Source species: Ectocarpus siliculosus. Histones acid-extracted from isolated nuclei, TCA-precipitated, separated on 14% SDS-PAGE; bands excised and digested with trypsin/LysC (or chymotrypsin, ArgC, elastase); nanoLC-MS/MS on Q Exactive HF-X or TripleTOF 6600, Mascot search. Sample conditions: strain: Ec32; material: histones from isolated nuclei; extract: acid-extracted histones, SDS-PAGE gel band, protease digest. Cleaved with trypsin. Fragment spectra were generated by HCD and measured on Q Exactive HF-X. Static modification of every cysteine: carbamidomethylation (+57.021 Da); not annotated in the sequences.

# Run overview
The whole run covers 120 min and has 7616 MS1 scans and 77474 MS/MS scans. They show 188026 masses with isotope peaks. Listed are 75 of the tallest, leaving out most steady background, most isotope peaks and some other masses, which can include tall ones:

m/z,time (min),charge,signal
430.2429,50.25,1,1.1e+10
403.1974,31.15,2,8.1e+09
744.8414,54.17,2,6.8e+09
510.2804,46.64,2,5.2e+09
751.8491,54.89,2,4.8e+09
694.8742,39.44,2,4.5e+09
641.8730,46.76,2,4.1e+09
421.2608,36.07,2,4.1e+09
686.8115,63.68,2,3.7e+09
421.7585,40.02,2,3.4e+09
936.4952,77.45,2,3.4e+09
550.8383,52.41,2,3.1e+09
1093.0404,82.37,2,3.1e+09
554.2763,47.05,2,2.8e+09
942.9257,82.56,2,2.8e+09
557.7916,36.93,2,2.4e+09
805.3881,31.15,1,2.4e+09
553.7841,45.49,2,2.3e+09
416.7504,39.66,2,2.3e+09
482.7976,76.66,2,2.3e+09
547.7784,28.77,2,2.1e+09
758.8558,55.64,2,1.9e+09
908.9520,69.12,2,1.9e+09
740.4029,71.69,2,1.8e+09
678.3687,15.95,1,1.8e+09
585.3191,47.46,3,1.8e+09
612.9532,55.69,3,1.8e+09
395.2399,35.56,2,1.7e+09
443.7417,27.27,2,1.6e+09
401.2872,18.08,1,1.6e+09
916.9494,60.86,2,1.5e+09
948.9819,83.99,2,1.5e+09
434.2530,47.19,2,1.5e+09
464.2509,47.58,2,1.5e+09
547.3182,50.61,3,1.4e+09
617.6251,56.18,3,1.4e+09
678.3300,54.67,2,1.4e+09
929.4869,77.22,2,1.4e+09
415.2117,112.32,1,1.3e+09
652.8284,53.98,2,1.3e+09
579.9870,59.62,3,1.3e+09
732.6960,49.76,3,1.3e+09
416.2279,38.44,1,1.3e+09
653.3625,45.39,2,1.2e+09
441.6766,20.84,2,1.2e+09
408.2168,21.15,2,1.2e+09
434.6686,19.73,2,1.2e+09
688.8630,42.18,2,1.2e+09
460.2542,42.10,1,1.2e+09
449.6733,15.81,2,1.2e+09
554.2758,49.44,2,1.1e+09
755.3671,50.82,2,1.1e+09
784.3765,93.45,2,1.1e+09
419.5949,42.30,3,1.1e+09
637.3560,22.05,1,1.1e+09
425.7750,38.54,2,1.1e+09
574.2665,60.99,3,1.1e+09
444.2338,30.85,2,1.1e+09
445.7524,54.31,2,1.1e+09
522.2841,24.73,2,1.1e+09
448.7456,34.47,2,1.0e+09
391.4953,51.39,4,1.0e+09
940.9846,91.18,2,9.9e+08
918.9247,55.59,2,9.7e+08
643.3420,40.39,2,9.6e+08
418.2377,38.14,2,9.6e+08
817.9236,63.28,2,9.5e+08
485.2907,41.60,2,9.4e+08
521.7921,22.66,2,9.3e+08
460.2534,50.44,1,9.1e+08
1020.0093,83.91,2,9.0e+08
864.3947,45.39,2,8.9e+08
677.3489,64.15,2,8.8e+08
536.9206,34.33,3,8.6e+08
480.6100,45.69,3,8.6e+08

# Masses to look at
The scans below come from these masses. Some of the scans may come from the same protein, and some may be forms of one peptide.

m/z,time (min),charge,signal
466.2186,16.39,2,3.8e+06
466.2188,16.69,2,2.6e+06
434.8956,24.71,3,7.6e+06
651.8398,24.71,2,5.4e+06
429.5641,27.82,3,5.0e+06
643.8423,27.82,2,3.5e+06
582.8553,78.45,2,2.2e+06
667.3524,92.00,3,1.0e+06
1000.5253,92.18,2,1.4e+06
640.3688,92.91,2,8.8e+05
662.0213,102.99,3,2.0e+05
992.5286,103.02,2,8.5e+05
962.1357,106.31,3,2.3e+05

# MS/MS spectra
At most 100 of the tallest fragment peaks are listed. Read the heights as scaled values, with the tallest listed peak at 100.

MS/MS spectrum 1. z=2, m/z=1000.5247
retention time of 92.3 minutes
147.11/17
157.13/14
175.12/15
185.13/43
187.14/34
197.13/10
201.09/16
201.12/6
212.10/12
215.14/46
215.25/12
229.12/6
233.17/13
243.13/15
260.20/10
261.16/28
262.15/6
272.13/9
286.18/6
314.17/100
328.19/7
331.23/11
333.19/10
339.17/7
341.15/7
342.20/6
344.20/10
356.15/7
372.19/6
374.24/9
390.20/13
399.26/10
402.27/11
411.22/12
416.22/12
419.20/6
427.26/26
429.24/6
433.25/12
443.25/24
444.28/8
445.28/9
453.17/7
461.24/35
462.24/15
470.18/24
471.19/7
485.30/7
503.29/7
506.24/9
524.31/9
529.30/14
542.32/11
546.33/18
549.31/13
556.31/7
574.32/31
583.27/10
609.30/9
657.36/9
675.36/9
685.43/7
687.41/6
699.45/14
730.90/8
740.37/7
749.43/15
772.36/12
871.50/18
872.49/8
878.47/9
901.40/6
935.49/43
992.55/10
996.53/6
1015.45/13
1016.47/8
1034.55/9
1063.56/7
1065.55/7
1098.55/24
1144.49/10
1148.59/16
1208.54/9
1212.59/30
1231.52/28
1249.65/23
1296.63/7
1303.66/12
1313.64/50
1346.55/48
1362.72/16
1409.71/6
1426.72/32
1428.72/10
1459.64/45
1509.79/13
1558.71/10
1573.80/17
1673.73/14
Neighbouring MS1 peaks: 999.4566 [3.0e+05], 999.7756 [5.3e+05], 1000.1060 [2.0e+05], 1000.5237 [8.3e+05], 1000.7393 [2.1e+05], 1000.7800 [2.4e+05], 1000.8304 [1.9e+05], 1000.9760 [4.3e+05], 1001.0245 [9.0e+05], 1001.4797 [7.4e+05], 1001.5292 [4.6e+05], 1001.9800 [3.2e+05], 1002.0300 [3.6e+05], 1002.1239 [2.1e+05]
Peak identities: 147.11 -> y1 +K; 260.20 -> y2 +L; 331.23 -> y3 +A; 402.27 -> y4 +A; 549.31 -> y5 +M(ox); 749.43 -> y7 +SL; 878.47 -> y8 +E; 935.49 -> y9 +G; 1098.55 -> y10 +Y; 1212.59 -> y11 +N; 1313.64 -> y12 +T; 1426.72 -> y13 +L; 1573.80 -> y14 +F; 185.13 -> b2 +IA; 314.17 -> b3 +E; 427.26 -> b4 +L; 574.32 -> b5 +F; 687.41 -> b6 +L; 685.43 -> y7-CH4SO; 1034.55 -> y10-CH4SO; 1148.59 -> y11-CH4SO; 1249.65 -> y12-CH4SO; 1362.72 -> y13-CH4SO; 1409.71 -> y13-NH3; 1509.79 -> y14-CH4SO; 556.31 -> b5-H2O; 157.13 -> a2; 286.18 -> a3; 399.26 -> a4; 546.33 -> a5; 372.19 -> internal ELF-H2O; 374.24 -> internal LFL; 390.20 -> internal ELF; 419.20 -> internal SLM(ox)A; 461.24 -> internal AELF; 503.29 -> internal ELFL
Proposed sequence: IAELFLTNYGESLM(ox)AALK
P(correct): 99%
Probably mixed in: TLLDVLDSENEYFEASR, charge 2, m/z 1000.98; its peaks: 175.12 -> y1; 215.14 -> b2; 333.19 -> y3; 443.25 -> b4; 542.32 -> b5; 609.30 -> y5; 772.36 -> y6; 1015.45 -> y8; 1144.49 -> y9; 1231.52 -> y10; 1346.55 -> y11; 1459.64 -> y12; 1558.71 -> y13; 1673.73 -> y14

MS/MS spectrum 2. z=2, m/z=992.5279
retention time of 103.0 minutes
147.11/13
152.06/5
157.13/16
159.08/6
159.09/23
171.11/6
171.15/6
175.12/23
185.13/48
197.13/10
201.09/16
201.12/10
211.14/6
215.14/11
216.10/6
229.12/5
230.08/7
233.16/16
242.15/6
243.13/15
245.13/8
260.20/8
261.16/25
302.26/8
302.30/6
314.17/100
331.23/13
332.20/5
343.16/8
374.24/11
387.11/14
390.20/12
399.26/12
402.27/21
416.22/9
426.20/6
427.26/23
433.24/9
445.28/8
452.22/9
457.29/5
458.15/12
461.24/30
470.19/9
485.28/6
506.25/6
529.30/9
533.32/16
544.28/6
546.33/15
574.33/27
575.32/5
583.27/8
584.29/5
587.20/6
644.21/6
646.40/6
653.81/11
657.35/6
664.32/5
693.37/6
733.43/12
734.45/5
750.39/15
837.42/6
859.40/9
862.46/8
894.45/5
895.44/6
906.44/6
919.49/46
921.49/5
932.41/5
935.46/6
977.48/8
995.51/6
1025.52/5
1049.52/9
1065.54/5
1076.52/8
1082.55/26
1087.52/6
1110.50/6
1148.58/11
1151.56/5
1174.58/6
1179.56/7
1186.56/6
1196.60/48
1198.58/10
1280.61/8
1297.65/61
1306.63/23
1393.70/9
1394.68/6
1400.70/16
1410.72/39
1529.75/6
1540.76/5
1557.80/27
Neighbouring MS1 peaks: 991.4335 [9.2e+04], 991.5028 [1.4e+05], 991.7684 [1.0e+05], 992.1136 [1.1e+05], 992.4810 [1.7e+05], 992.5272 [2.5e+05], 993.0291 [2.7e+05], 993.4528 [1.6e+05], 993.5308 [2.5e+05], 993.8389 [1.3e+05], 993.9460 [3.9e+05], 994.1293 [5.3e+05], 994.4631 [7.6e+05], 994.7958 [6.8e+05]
Compared with scan 1, this peptide measures about 15.99 Da lighter. Recurring here: that scan's b2, b3, b4, b5, y1, y2, y3 and y4. Shifted by that mass: that scan's y5 to 533.32, y7 to 733.43, y9 to 919.49, y10 to 1082.55, y11 to 1196.60.
Peak identities: 147.11 -> y1 +K; 260.20 -> y2 +L; 331.23 -> y3 +A; 402.27 -> y4 +A; 533.32 -> y5 +M; 646.40 -> y6 +L; 733.43 -> y7 +S; 919.49 -> y9 +GE; 1082.55 -> y10 +Y; 1196.60 -> y11 +N; 1297.65 -> y12 +T; 1410.72 -> y13 +L; 1557.80 -> y14 +F; 185.13 -> b2 +IA; 314.17 -> b3 +E; 427.26 -> b4 +L; 574.33 -> b5 +F; 1280.61 -> y12-NH3; 1393.70 -> y13-NH3; 157.13 -> a2; 399.26 -> a4; 546.33 -> a5; 197.13 -> internal LT-H2O; 201.09 -> internal AE; 201.12 -> internal SL; 215.14 -> internal LT; 216.10 -> internal TN; 233.16 -> internal LF-CO; 243.13 -> internal EL; 261.16 -> internal LF; 374.24 -> internal LFL; 390.20 -> internal ELF; 461.24 -> internal AELF
Proposed sequence: IAELFLTNYGESLMAALK
P(correct): 99%

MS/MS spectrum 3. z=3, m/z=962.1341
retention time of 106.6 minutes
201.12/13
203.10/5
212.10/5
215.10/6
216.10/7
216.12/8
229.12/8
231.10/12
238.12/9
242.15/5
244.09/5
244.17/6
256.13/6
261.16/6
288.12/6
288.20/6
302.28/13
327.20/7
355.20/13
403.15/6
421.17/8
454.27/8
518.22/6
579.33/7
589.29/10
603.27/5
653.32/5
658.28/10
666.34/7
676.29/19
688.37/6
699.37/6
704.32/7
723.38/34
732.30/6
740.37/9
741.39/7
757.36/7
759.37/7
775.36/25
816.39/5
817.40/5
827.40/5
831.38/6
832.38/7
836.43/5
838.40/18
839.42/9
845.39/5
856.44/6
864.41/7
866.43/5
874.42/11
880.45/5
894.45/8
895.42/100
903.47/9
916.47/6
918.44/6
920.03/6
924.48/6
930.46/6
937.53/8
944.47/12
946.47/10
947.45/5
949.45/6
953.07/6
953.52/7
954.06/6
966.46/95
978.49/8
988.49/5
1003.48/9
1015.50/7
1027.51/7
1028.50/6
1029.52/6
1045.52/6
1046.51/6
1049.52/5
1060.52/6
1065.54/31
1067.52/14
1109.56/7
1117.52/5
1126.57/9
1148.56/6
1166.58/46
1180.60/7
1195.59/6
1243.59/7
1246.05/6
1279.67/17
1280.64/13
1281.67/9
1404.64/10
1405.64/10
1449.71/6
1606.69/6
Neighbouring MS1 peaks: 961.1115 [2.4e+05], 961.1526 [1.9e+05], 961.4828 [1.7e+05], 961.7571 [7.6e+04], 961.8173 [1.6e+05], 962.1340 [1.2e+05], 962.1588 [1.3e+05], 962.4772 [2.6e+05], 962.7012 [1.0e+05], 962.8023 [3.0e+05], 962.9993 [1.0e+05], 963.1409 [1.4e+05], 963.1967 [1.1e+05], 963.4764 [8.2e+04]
Peak identities: nothing assigned
Proposed sequence: not identified

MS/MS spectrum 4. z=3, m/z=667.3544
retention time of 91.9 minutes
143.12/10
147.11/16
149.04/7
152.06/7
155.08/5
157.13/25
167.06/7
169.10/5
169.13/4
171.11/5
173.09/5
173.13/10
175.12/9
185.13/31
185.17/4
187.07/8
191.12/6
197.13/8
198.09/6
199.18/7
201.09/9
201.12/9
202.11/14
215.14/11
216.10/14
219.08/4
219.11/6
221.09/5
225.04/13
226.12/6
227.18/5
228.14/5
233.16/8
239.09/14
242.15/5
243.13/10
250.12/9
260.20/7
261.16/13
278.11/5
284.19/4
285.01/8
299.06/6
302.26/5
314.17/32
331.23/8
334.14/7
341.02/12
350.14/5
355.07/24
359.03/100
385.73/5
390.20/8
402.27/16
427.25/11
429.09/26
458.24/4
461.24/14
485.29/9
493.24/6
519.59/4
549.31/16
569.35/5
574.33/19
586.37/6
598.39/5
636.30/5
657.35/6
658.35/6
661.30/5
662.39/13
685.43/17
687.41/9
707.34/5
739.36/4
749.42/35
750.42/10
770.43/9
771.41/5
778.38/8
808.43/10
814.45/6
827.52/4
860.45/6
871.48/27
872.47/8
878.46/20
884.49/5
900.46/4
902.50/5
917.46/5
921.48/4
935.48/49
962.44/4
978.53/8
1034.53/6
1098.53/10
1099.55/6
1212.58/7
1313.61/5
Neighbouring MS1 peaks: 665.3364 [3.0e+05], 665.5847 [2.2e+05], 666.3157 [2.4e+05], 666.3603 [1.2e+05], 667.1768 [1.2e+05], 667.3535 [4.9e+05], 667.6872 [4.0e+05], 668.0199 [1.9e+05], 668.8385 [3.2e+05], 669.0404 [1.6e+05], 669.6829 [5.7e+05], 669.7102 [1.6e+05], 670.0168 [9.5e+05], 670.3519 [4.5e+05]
The same neutral mass as scan 1, in a different charge state and at about the same time. The peaks in common include scan 1's y3, y4, y5, y7, y8, y9, y10 and y11.
Peak identities: 147.11 -> y1 +K; 260.20 -> y2 +L; 331.23 -> y3 +A; 402.27 -> y4 +A; 549.31 -> y5 +M(ox); 662.39 -> y6 +L; 749.42 -> y7 +S; 878.46 -> y8 +E; 935.48 -> y9 +G; 1098.53 -> y10 +Y; 1212.58 -> y11 +N; 185.13 -> b2 +IA; 314.17 -> b3 +E; 427.25 -> b4 +L; 574.33 -> b5 +F; 687.41 -> b6 +L; 902.50 -> b8 +TN; 598.39 -> y6-CH4SO; 685.43 -> y7-CH4SO; 860.45 -> y8-H2O; 871.48 -> y9-CH4SO; 917.46 -> y9-H2O; 884.49 -> b8-H2O; 157.13 -> a2; 350.14 -> internal YGE; 390.20 -> internal ELF; 461.24 -> internal AELF
Proposed sequence: IAELFLTNYGESLM(ox)AALK
P(correct): 99%

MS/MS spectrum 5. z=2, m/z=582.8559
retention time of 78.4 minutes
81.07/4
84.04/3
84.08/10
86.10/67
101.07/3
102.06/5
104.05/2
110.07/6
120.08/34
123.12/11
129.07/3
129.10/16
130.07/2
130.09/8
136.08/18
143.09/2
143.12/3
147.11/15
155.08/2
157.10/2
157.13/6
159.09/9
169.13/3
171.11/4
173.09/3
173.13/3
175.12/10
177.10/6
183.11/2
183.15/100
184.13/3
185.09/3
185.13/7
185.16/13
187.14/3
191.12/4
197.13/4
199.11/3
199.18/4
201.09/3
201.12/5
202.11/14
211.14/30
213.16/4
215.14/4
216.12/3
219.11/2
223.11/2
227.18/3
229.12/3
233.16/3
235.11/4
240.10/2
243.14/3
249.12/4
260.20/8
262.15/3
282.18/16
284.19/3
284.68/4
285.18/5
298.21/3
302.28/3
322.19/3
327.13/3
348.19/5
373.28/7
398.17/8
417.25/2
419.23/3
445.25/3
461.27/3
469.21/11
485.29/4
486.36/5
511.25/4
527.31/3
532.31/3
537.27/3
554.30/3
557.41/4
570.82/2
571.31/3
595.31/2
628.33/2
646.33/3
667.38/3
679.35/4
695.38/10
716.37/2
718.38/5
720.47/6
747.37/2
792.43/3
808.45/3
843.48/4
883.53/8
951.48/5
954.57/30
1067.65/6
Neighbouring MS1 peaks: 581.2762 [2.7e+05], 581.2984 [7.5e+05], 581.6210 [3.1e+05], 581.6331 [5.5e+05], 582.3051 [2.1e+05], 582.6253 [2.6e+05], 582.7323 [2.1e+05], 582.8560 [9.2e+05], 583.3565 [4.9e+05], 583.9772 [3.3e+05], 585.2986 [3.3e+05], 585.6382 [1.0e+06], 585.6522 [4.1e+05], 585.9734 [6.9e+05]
Peak identities: 147.11 -> y1 +K; 260.20 -> y2 +L; 373.28 -> y3 +L; 486.36 -> y4 +L; 557.41 -> y5 +A; 720.47 -> y6 +Y; 883.53 -> y7 +Y; 954.57 -> y8 +A; 1067.65 -> y9 +I; 211.14 -> b2 +PI; 282.18 -> b3 +A; 445.25 -> b4 +Y; 679.35 -> b6 +YA; 792.43 -> b7 +L; 129.10 -> y1-H2O; 130.09 -> y1-NH3; 183.15 -> a2; 417.25 -> a4; 157.13 -> internal IA-CO; 185.13 -> internal IA; 199.18 -> internal LL-CO; 227.18 -> internal LL; 235.11 -> internal AY; 298.21 -> internal ALL; 327.13 -> internal YY; 348.19 -> internal IAY; 398.17 -> internal AYY; 461.27 -> internal YALL; 469.21 -> internal AYYA; 511.25 -> internal IAYY; 84.08 -> imm K-NH3; 86.10 -> imm L/I; 136.08 -> imm Y
Proposed sequence: PIAYYALLLK
P(correct): 99%

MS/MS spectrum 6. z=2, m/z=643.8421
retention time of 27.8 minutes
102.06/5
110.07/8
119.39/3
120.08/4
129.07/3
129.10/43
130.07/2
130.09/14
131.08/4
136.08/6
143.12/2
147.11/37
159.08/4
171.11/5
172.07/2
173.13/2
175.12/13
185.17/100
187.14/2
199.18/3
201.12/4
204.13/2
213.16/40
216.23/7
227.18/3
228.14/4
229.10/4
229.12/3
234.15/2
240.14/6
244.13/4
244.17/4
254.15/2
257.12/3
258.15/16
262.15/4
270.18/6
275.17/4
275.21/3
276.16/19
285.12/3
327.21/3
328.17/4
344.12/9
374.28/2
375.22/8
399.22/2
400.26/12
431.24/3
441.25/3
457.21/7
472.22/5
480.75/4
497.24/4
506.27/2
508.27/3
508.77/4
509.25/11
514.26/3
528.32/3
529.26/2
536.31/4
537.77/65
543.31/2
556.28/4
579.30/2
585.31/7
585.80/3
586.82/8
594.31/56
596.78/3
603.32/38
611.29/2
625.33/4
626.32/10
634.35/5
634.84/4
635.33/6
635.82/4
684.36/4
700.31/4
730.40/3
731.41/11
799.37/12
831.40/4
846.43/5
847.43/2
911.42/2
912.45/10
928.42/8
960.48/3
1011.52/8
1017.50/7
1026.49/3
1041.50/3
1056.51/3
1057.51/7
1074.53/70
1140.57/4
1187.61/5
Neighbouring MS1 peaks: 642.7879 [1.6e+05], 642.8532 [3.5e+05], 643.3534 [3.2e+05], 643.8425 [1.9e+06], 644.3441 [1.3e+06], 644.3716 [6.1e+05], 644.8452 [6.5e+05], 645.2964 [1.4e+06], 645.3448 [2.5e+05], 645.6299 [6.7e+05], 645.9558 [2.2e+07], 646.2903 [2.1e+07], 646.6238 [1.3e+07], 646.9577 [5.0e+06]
Peak identities: 147.11 -> y1 +K; 276.16 -> y2 +E; 375.22 -> y3 +V; 506.27 -> y4 +M; 603.32 -> y5 +P; 731.41 -> y6 +K; 846.43 -> y7 +D; 960.48 -> y8 +N; 480.75 -> y8^2+; 1017.50 -> y9 +G; 509.25 -> y9^2+; 1074.53 -> y10 +G; 537.77 -> y10^2+; 1187.61 -> y11 +L; 594.31 -> y11^2+; 213.16 -> b2 +VL; 270.18 -> b3 +G; 327.21 -> b4 +G; 441.25 -> b5 +N; 556.28 -> b6 +D; 684.36 -> b7 +K; 1011.52 -> b10 +PMV; 1140.57 -> b11 +E; 129.10 -> y1-H2O; 130.09 -> y1-NH3; 258.15 -> y2-H2O; 585.31 -> y5-H2O; 1056.51 -> y10-H2O; 1057.51 -> y10-NH3; 529.26 -> y10-NH3^2+; 585.80 -> y11-NH3^2+; 185.17 -> a2; 634.84 -> prec-H2O^2+; 635.33 -> prec-NH3^2+; 143.12 -> internal LG-CO; 171.11 -> internal LG; 172.07 -> internal GN; 201.12 -> internal VE-CO; 228.14 -> internal LGG; 229.12 -> internal VE; 244.13 -> internal DK; 328.17 -> internal PMV; 344.12 -> internal GGND; 472.22 -> internal DKPM; 102.06 -> imm E
Proposed sequence: VLGGNDKPMVEK
P(correct): 99%

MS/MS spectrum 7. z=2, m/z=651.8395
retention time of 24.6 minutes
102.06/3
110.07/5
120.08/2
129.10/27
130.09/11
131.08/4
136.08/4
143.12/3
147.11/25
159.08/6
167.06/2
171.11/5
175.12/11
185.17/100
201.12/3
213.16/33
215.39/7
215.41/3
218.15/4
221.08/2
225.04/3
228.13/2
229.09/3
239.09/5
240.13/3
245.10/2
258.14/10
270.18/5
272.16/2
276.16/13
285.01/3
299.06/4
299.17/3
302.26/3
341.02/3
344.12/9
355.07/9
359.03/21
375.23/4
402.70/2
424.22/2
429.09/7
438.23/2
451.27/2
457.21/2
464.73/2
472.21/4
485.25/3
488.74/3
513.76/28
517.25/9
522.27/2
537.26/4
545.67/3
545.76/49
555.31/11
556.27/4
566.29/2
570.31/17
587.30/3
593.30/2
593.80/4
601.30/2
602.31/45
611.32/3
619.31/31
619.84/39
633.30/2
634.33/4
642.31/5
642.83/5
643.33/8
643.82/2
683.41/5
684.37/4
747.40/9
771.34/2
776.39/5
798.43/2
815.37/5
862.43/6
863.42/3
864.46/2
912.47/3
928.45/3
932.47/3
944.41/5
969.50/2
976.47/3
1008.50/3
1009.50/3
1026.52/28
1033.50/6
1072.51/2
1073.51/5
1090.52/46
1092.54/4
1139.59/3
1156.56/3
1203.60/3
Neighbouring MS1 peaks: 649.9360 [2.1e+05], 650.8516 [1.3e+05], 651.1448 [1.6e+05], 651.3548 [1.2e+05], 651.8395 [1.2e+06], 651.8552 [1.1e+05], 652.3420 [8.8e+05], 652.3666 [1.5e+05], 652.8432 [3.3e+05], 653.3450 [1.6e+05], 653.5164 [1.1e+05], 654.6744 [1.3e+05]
Against scan 6, the neutral mass is about 15.99 Da heavier. The peaks in common include scan 6's b2, b3, b6, b7, y1, y2 and y3. Moved by the same mass: scan 6's b11 to 1156.56, y4 to 522.27, y5 to 619.31, y6 to 747.40, y7 to 862.43.
Peak identities: 147.11 -> y1 +K; 276.16 -> y2 +E; 375.23 -> y3 +V; 522.27 -> y4 +M(ox); 619.31 -> y5 +P; 747.40 -> y6 +K; 862.43 -> y7 +D; 976.47 -> y8 +N; 488.74 -> y8^2+; 1033.50 -> y9 +G; 517.25 -> y9^2+; 1090.52 -> y10 +G; 545.76 -> y10^2+; 1203.60 -> y11 +L; 602.31 -> y11^2+; 213.16 -> b2 +VL; 270.18 -> b3 +G; 556.27 -> b6 +GND; 684.37 -> b7 +K; 928.45 -> b9 +PM(ox); 464.73 -> b9^2+; 1156.56 -> b11 +VE; 129.10 -> y1-H2O; 130.09 -> y1-NH3; 258.14 -> y2-H2O; 555.31 -> y5-CH4SO; 601.30 -> y5-H2O; 683.41 -> y6-CH4SO; 798.43 -> y7-CH4SO; 912.47 -> y8-CH4SO; 969.50 -> y9-CH4SO; 485.25 -> y9-CH4SO^2+; 1026.52 -> y10-CH4SO; 1072.51 -> y10-H2O; 1073.51 -> y10-NH3; 513.76 -> y10-CH4SO^2+; 537.26 -> y10-NH3^2+; 570.31 -> y11-CH4SO^2+; 593.30 -> y11-H2O^2+; 593.80 -> y11-NH3^2+; 424.22 -> b5-NH3; 864.46 -> b9-CH4SO; 1009.50 -> b10-H2O; 185.17 -> a2; 619.84 -> prec-CH4SO^2+; 642.83 -> prec-H2O^2+; 643.33 -> prec-NH3^2+; 143.12 -> internal LG-CO; 171.11 -> internal LG; 228.13 -> internal LGG; 229.09 -> internal GGN; 245.10 -> internal PM(ox); 344.12 -> internal GGND; 102.06 -> imm E
Proposed sequence: VLGGNDKPM(ox)VEK
P(correct): 99%

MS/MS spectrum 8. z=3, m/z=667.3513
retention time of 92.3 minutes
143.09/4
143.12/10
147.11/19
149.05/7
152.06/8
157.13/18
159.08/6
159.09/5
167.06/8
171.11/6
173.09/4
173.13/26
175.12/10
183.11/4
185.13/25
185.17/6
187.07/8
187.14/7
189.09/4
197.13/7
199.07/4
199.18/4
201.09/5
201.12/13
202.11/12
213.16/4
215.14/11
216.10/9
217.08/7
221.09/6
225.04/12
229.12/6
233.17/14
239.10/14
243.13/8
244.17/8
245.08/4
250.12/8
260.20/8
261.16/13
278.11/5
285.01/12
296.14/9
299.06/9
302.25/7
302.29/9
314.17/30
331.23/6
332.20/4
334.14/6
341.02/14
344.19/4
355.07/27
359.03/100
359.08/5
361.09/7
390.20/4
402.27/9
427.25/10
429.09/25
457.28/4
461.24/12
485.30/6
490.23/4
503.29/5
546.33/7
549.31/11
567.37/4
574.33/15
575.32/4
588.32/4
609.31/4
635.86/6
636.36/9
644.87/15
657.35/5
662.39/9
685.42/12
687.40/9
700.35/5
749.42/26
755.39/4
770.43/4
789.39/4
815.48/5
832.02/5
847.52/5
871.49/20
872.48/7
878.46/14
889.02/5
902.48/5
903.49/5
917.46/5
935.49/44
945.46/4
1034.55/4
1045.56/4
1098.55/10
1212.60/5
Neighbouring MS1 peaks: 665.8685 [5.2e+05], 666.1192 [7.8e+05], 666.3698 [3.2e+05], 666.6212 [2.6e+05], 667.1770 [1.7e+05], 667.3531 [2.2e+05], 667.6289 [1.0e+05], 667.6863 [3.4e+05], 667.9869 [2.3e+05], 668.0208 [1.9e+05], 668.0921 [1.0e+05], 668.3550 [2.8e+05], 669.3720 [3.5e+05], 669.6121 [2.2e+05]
The same neutral mass as scan 1, at another charge and at about the same time. The peaks in common include that scan's y3, y4, y5, y7, y8, y9, y10 and y11.
Peak identities: 147.11 -> y1 +K; 260.20 -> y2 +L; 331.23 -> y3 +A; 402.27 -> y4 +A; 549.31 -> y5 +M(ox); 662.39 -> y6 +L; 749.42 -> y7 +S; 878.46 -> y8 +E; 935.49 -> y9 +G; 1098.55 -> y10 +Y; 1212.60 -> y11 +N; 185.13 -> b2 +IA; 314.17 -> b3 +E; 427.25 -> b4 +L; 574.33 -> b5 +F; 687.40 -> b6 +L; 685.42 -> y7-CH4SO; 871.49 -> y9-CH4SO; 1034.55 -> y10-CH4SO; 770.43 -> b7-H2O; 157.13 -> a2; 546.33 -> a5; 390.20 -> internal ELF; 461.24 -> internal AELF; 503.29 -> internal ELFL
Proposed sequence: IAELFLTNYGESLM(ox)AALK
P(correct): 99%

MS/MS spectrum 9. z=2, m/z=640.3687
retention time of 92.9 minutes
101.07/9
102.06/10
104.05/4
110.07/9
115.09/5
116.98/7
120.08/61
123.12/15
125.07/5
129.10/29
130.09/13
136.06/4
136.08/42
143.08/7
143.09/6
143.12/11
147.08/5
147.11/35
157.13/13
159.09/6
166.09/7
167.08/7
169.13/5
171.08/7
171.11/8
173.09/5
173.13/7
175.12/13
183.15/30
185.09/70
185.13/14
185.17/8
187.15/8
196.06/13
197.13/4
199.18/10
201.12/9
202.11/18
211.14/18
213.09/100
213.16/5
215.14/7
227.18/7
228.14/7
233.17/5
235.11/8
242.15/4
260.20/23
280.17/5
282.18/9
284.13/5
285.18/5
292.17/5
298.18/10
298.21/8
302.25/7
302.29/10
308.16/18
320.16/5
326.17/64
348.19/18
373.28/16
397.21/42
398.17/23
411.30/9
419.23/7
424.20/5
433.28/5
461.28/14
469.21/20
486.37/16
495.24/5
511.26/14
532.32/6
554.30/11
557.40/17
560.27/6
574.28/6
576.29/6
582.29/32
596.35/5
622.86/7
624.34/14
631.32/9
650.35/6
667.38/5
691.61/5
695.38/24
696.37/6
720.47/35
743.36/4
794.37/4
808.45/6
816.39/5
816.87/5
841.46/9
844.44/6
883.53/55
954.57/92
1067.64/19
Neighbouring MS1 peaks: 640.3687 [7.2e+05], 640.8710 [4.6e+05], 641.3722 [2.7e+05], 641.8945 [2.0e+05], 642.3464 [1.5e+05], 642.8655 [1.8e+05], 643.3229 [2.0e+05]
Compared with scan 5, the neutral mass is about 115.03 Da heavier. Shared peaks include that scan's y2, y3, y4, y5, y6, y7, y8 and y9. Shifted by that mass: that scan's b2 to 326.17 (b3 here), b3 to 397.21 (b4 here), b4 to 560.27 (b5 here), b6 to 794.37 (b7 here).
Peak identities: 147.11 -> y1 +K; 260.20 -> y2 +L; 373.28 -> y3 +L; 486.37 -> y4 +L; 557.40 -> y5 +A; 720.47 -> y6 +Y; 883.53 -> y7 +Y; 954.57 -> y8 +A; 1067.64 -> y9 +I; 213.09 -> b2 +DP; 326.17 -> b3 +I; 397.21 -> b4 +A; 560.27 -> b5 +Y; 794.37 -> b7 +YA; 129.10 -> y1-H2O; 130.09 -> y1-NH3; 308.16 -> b3-H2O; 185.09 -> a2; 298.18 -> a3; 157.13 -> internal IA-CO; 183.15 -> internal PI-CO; 185.13 -> internal IA; 199.18 -> internal LL-CO; 211.14 -> internal PI; 227.18 -> internal LL; 235.11 -> internal AY; 282.18 -> internal PIA; 298.21 -> internal ALL; 348.19 -> internal IAY; 398.17 -> internal AYY; 411.30 -> internal ALLL; 461.28 -> internal YALL; 469.21 -> internal AYYA; 511.26 -> internal IAYY; 136.08 -> imm Y
Proposed sequence: DPIAYYALLLK
P(correct): 99%

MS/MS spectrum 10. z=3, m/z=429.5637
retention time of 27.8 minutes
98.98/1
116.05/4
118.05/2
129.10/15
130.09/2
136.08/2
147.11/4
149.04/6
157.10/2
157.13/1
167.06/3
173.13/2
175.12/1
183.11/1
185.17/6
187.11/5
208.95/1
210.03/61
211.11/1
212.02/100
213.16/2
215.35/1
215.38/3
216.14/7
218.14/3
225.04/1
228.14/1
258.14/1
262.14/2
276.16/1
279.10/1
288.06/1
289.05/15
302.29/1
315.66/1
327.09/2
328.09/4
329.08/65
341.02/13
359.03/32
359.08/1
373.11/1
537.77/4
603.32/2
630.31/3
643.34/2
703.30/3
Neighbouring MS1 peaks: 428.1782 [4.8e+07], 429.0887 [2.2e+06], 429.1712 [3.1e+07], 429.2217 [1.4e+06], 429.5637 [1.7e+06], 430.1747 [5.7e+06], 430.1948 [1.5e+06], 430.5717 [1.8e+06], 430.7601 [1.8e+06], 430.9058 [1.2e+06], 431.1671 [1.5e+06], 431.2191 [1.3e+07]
The same neutral mass as scan 6, at another charge and at about the same time. The peaks in common include scan 6's b2, y1, y2, y5 and y10^2+.
Peak identities: 147.11 -> y1 +K; 276.16 -> y2 +E; 603.32 -> y5 +PMV; 537.77 -> y10^2+; 213.16 -> b2 +VL; 129.10 -> y1-H2O; 130.09 -> y1-NH3; 258.14 -> y2-H2O; 185.17 -> a2
Proposed sequence: VLGGNDKPMVEK
P(correct): 90%

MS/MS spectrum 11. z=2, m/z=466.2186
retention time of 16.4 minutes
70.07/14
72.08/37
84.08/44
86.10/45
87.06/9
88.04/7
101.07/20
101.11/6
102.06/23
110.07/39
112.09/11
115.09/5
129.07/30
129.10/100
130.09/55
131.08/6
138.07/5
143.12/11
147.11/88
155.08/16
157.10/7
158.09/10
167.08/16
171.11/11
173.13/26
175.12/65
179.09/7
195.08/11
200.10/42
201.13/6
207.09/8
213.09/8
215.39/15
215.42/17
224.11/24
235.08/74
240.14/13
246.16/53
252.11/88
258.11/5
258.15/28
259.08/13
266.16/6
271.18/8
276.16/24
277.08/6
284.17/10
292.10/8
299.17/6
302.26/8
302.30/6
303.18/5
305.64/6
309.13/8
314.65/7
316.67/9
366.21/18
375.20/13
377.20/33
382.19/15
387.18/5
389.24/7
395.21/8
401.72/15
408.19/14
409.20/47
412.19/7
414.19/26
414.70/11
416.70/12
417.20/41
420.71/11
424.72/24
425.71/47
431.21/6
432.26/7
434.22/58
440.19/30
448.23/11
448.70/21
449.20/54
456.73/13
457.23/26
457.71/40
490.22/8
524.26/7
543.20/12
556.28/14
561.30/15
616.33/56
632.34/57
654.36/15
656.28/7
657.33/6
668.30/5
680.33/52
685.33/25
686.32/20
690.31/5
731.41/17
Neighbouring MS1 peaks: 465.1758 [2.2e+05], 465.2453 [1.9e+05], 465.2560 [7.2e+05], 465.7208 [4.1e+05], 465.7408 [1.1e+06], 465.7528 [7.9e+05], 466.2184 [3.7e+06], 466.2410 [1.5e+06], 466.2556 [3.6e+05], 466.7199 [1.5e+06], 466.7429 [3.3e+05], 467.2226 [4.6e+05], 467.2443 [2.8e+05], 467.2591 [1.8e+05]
Peak identities: 147.11 -> y1 +K; 276.16 -> y2 +E; 389.24 -> y3 +L; 680.33 -> y6 +GM(ox)S; 409.20 -> y7^2+ +H; 252.11 -> b2 +NH; 309.13 -> b3 +G; 543.20 -> b5 +M(ox)S; 656.28 -> b6 +L; 129.10 -> y1-H2O; 130.09 -> y1-NH3; 258.15 -> y2-H2O; 616.33 -> y6-CH4SO; 377.20 -> y7-CH4SO^2+; 235.08 -> b2-NH3; 87.06 -> a1; 224.11 -> a2; 434.22 -> prec-CH4SO^2+; 457.71 -> prec-NH3^2+; 292.10 -> internal GM(ox)S; 84.08 -> imm K-NH3; 86.10 -> imm L/I; 101.11 -> imm K; 102.06 -> imm E; 110.07 -> imm H
Proposed sequence: NHGM(ox)SLEK
P(correct): 99%

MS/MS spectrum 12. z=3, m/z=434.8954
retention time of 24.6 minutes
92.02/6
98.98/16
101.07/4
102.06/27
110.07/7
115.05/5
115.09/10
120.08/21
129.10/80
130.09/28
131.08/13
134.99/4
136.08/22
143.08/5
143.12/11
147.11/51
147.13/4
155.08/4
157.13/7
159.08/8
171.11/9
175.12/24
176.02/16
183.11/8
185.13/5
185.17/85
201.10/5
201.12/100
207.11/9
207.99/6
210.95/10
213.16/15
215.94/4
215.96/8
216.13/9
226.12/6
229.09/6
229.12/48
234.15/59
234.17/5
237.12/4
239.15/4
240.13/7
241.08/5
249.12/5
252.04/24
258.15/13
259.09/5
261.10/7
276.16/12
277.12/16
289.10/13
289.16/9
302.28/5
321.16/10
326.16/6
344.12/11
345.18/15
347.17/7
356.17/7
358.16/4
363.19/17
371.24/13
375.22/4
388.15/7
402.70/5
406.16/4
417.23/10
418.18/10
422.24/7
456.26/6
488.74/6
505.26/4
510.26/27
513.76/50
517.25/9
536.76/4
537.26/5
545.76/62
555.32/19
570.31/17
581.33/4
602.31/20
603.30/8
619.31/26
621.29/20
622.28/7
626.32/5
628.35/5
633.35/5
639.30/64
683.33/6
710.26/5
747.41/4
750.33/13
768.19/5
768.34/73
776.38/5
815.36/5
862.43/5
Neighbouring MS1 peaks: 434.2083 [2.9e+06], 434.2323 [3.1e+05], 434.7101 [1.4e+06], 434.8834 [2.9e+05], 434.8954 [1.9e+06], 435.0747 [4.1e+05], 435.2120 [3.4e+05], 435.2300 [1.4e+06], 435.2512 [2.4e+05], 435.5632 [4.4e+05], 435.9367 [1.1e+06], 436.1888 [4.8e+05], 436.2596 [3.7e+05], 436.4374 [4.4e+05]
Same neutral mass as scan 7, at another charge and at about the same time. Recurring here: that scan's y3, y5, y6, y7, y8^2+, y9^2+, y10^2+ and y11^2+.
Peak identities: 147.11 -> y1 +K; 276.16 -> y2 +E; 375.22 -> y3 +V; 619.31 -> y5 +PM(ox); 747.41 -> y6 +K; 862.43 -> y7 +D; 488.74 -> y8^2+ +N; 517.25 -> y9^2+ +G; 545.76 -> y10^2+ +G; 602.31 -> y11^2+ +L; 213.16 -> b2 +VL; 129.10 -> y1-H2O; 130.09 -> y1-NH3; 258.15 -> y2-H2O; 555.32 -> y5-CH4SO; 513.76 -> y10-CH4SO^2+; 536.76 -> y10-H2O^2+; 537.26 -> y10-NH3^2+; 570.31 -> y11-CH4SO^2+; 505.26 -> b10-H2O^2+; 185.17 -> a2; 229.09 -> internal GGN; 344.12 -> internal GGND; 102.06 -> imm E
Proposed sequence: VLGGNDKPM(ox)VEK
P(correct): 99%
Probably mixed in: VEEFESK, charge 2, m/z 434.21; its peaks: 229.12 -> b2; 234.15 -> y2; 358.16 -> b3; 363.19 -> y3; 510.26 -> y4; 639.30 -> y5; 768.34 -> y6

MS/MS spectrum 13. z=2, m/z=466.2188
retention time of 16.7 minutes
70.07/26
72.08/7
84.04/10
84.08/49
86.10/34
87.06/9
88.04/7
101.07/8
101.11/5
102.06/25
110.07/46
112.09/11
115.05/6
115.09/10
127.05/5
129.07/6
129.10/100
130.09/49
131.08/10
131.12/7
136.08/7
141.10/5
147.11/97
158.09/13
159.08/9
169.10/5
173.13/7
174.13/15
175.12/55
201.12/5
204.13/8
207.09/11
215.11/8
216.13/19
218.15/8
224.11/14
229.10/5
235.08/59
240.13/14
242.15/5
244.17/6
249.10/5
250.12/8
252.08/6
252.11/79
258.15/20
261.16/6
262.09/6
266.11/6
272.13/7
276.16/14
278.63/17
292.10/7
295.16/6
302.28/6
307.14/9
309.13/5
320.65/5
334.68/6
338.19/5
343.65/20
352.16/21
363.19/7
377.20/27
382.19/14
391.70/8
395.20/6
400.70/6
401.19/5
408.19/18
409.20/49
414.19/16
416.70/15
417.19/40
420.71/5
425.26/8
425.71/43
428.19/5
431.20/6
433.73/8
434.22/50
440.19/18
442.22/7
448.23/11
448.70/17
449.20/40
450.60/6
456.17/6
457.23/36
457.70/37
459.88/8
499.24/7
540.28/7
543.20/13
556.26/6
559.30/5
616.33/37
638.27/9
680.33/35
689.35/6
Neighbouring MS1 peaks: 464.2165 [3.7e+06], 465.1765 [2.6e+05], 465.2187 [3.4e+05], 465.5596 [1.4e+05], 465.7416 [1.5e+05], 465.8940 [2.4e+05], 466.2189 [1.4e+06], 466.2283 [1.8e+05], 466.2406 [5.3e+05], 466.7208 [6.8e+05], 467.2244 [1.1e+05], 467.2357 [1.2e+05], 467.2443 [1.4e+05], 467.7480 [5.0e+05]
The same precursor as scan 11 and at about the same time. Shared peaks include scan 11's b2, b3, b5, y1, y2, y6 and y7^2+.
Peak identities: 147.11 -> y1 +K; 276.16 -> y2 +E; 680.33 -> y6; 409.20 -> y7^2+ +H; 252.11 -> b2 +NH; 309.13 -> b3 +G; 456.17 -> b4 +M(ox); 543.20 -> b5 +S; 129.10 -> y1-H2O; 130.09 -> y1-NH3; 258.15 -> y2-H2O; 559.30 -> y5-CH4SO; 616.33 -> y6-CH4SO; 377.20 -> y7-CH4SO^2+; 235.08 -> b2-NH3; 638.27 -> b6-H2O; 87.06 -> a1; 224.11 -> a2; 434.22 -> prec-CH4SO^2+; 457.70 -> prec-NH3^2+; 292.10 -> internal GM(ox)S; 84.04 -> imm E-H2O; 84.08 -> imm K-NH3; 86.10 -> imm L/I; 101.11 -> imm K; 102.06 -> imm E; 110.07 -> imm H
Proposed sequence: NHGM(ox)SLEK
P(correct): 99%

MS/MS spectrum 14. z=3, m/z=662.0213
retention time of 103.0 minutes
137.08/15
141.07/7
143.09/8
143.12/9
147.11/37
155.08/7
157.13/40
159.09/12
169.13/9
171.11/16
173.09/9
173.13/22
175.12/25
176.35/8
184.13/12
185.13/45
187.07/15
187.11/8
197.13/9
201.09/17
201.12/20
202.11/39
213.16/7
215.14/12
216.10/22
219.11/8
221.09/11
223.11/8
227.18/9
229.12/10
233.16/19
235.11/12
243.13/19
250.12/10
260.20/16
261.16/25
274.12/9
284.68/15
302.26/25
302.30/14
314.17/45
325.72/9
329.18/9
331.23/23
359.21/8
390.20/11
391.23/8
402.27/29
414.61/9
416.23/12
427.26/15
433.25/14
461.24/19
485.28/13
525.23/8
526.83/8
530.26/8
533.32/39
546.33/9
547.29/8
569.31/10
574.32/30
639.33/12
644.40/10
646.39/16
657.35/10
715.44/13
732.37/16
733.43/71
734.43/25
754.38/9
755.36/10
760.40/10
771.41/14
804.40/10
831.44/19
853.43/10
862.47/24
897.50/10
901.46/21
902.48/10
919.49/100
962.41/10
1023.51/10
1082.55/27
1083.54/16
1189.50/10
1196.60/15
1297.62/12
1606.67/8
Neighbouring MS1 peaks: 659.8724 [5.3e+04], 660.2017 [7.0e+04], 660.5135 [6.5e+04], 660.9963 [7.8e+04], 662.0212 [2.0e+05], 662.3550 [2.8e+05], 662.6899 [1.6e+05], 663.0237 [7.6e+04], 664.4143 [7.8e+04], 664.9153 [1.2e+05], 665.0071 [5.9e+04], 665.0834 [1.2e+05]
Same neutral mass as scan 2, at another charge and at about the same time. The peaks in common include scan 2's y3, y4, y5, y6, y7, y9, y10 and y11.
Peak identities: 147.11 -> y1 +K; 260.20 -> y2 +L; 331.23 -> y3 +A; 402.27 -> y4 +A; 533.32 -> y5 +M; 646.39 -> y6 +L; 733.43 -> y7 +S; 862.47 -> y8 +E; 919.49 -> y9 +G; 1082.55 -> y10 +Y; 1196.60 -> y11 +N; 185.13 -> b2 +IA; 314.17 -> b3 +E; 427.26 -> b4 +L; 574.32 -> b5 +F; 157.13 -> a2; 546.33 -> a5; 274.12 -> internal MAA; 329.18 -> internal LTN; 390.20 -> internal ELF; 461.24 -> internal AELF
Proposed sequence: IAELFLTNYGESLMAALK
P(correct): 99%

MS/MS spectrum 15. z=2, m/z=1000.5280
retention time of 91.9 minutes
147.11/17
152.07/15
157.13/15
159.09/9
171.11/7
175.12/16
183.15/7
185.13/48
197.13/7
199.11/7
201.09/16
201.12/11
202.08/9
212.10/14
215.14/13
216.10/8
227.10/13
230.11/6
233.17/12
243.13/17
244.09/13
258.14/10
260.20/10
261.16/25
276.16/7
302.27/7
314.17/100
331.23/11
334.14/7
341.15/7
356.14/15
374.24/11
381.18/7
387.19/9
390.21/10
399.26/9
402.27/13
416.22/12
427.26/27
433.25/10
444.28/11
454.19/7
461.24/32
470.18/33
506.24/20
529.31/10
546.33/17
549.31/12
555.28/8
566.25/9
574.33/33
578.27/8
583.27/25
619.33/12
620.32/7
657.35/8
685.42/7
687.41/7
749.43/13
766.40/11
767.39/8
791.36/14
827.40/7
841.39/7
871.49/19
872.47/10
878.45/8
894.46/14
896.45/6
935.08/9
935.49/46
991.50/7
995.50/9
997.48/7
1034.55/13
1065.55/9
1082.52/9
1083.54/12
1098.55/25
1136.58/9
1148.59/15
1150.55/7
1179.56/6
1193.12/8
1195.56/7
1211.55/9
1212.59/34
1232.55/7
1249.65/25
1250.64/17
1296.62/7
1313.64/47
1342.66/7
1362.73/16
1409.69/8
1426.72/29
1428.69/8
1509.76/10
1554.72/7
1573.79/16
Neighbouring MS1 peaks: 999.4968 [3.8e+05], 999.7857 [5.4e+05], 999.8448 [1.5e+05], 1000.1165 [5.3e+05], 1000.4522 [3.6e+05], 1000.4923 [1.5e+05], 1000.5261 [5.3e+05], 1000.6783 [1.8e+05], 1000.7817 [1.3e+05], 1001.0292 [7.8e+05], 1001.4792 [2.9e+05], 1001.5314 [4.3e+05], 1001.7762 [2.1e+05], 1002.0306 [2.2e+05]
The same neutral mass as scan 4, in a different charge state and at about the same time. The peaks in common include that scan's y2, y3, y4, y5, y7, y9, y10 and y11.
Peak identities: 147.11 -> y1 +K; 260.20 -> y2 +L; 331.23 -> y3 +A; 402.27 -> y4 +A; 549.31 -> y5 +M(ox); 749.43 -> y7 +SL; 935.49 -> y9 +GE; 1098.55 -> y10 +Y; 1212.59 -> y11 +N; 1313.64 -> y12 +T; 1426.72 -> y13 +L; 1573.79 -> y14 +F; 185.13 -> b2 +IA; 314.17 -> b3 +E; 427.26 -> b4 +L; 574.33 -> b5 +F; 687.41 -> b6 +L; 1065.55 -> b9 +TNY; 685.42 -> y7-CH4SO; 871.49 -> y9-CH4SO; 1034.55 -> y10-CH4SO; 1148.59 -> y11-CH4SO; 1195.56 -> y11-NH3; 1296.62 -> y12-NH3; 1362.73 -> y13-CH4SO; 1409.69 -> y13-NH3; 157.13 -> a2; 399.26 -> a4; 546.33 -> a5; 374.24 -> internal LFL; 387.19 -> internal GESL; 461.24 -> internal AELF
Proposed sequence: IAELFLTNYGESLM(ox)AALK
P(correct): 99%

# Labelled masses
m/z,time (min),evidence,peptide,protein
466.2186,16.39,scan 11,NHGM(ox)SLEK,Annexin (D7FJE4)
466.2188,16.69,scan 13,NHGM(ox)SLEK,Annexin (D7FJE4)
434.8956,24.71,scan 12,VLGGNDKPM(ox)VEK,Annexin (D7FJE4)
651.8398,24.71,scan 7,VLGGNDKPM(ox)VEK,Annexin (D7FJE4)
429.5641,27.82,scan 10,VLGGNDKPMVEK,Annexin (D7FJE4)
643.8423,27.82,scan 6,VLGGNDKPMVEK,Annexin (D7FJE4)
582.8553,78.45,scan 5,PIAYYALLLK,Annexin (D7FJE4)
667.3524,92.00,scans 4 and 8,IAELFLTNYGESLM(ox)AALK,Annexin (D7FJE4)
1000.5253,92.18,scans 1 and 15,IAELFLTNYGESLM(ox)AALK,Annexin (D7FJE4)
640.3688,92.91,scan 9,DPIAYYALLLK,Annexin (D7FJE4)
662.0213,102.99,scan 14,IAELFLTNYGESLMAALK,Annexin (D7FJE4)
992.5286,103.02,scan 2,IAELFLTNYGESLMAALK,Annexin (D7FJE4)
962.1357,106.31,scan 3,unassigned,-

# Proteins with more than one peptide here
- Scans 1, 2, 4, 5, 6, 7, 8, 9, 10, 11, 12, 13, 14 and 15: 5 peptides of Annexin (Esi_0133_0048, D7FJE4). These scans cover residues 576-583, 603-613 and 629-658 of its 776 residues.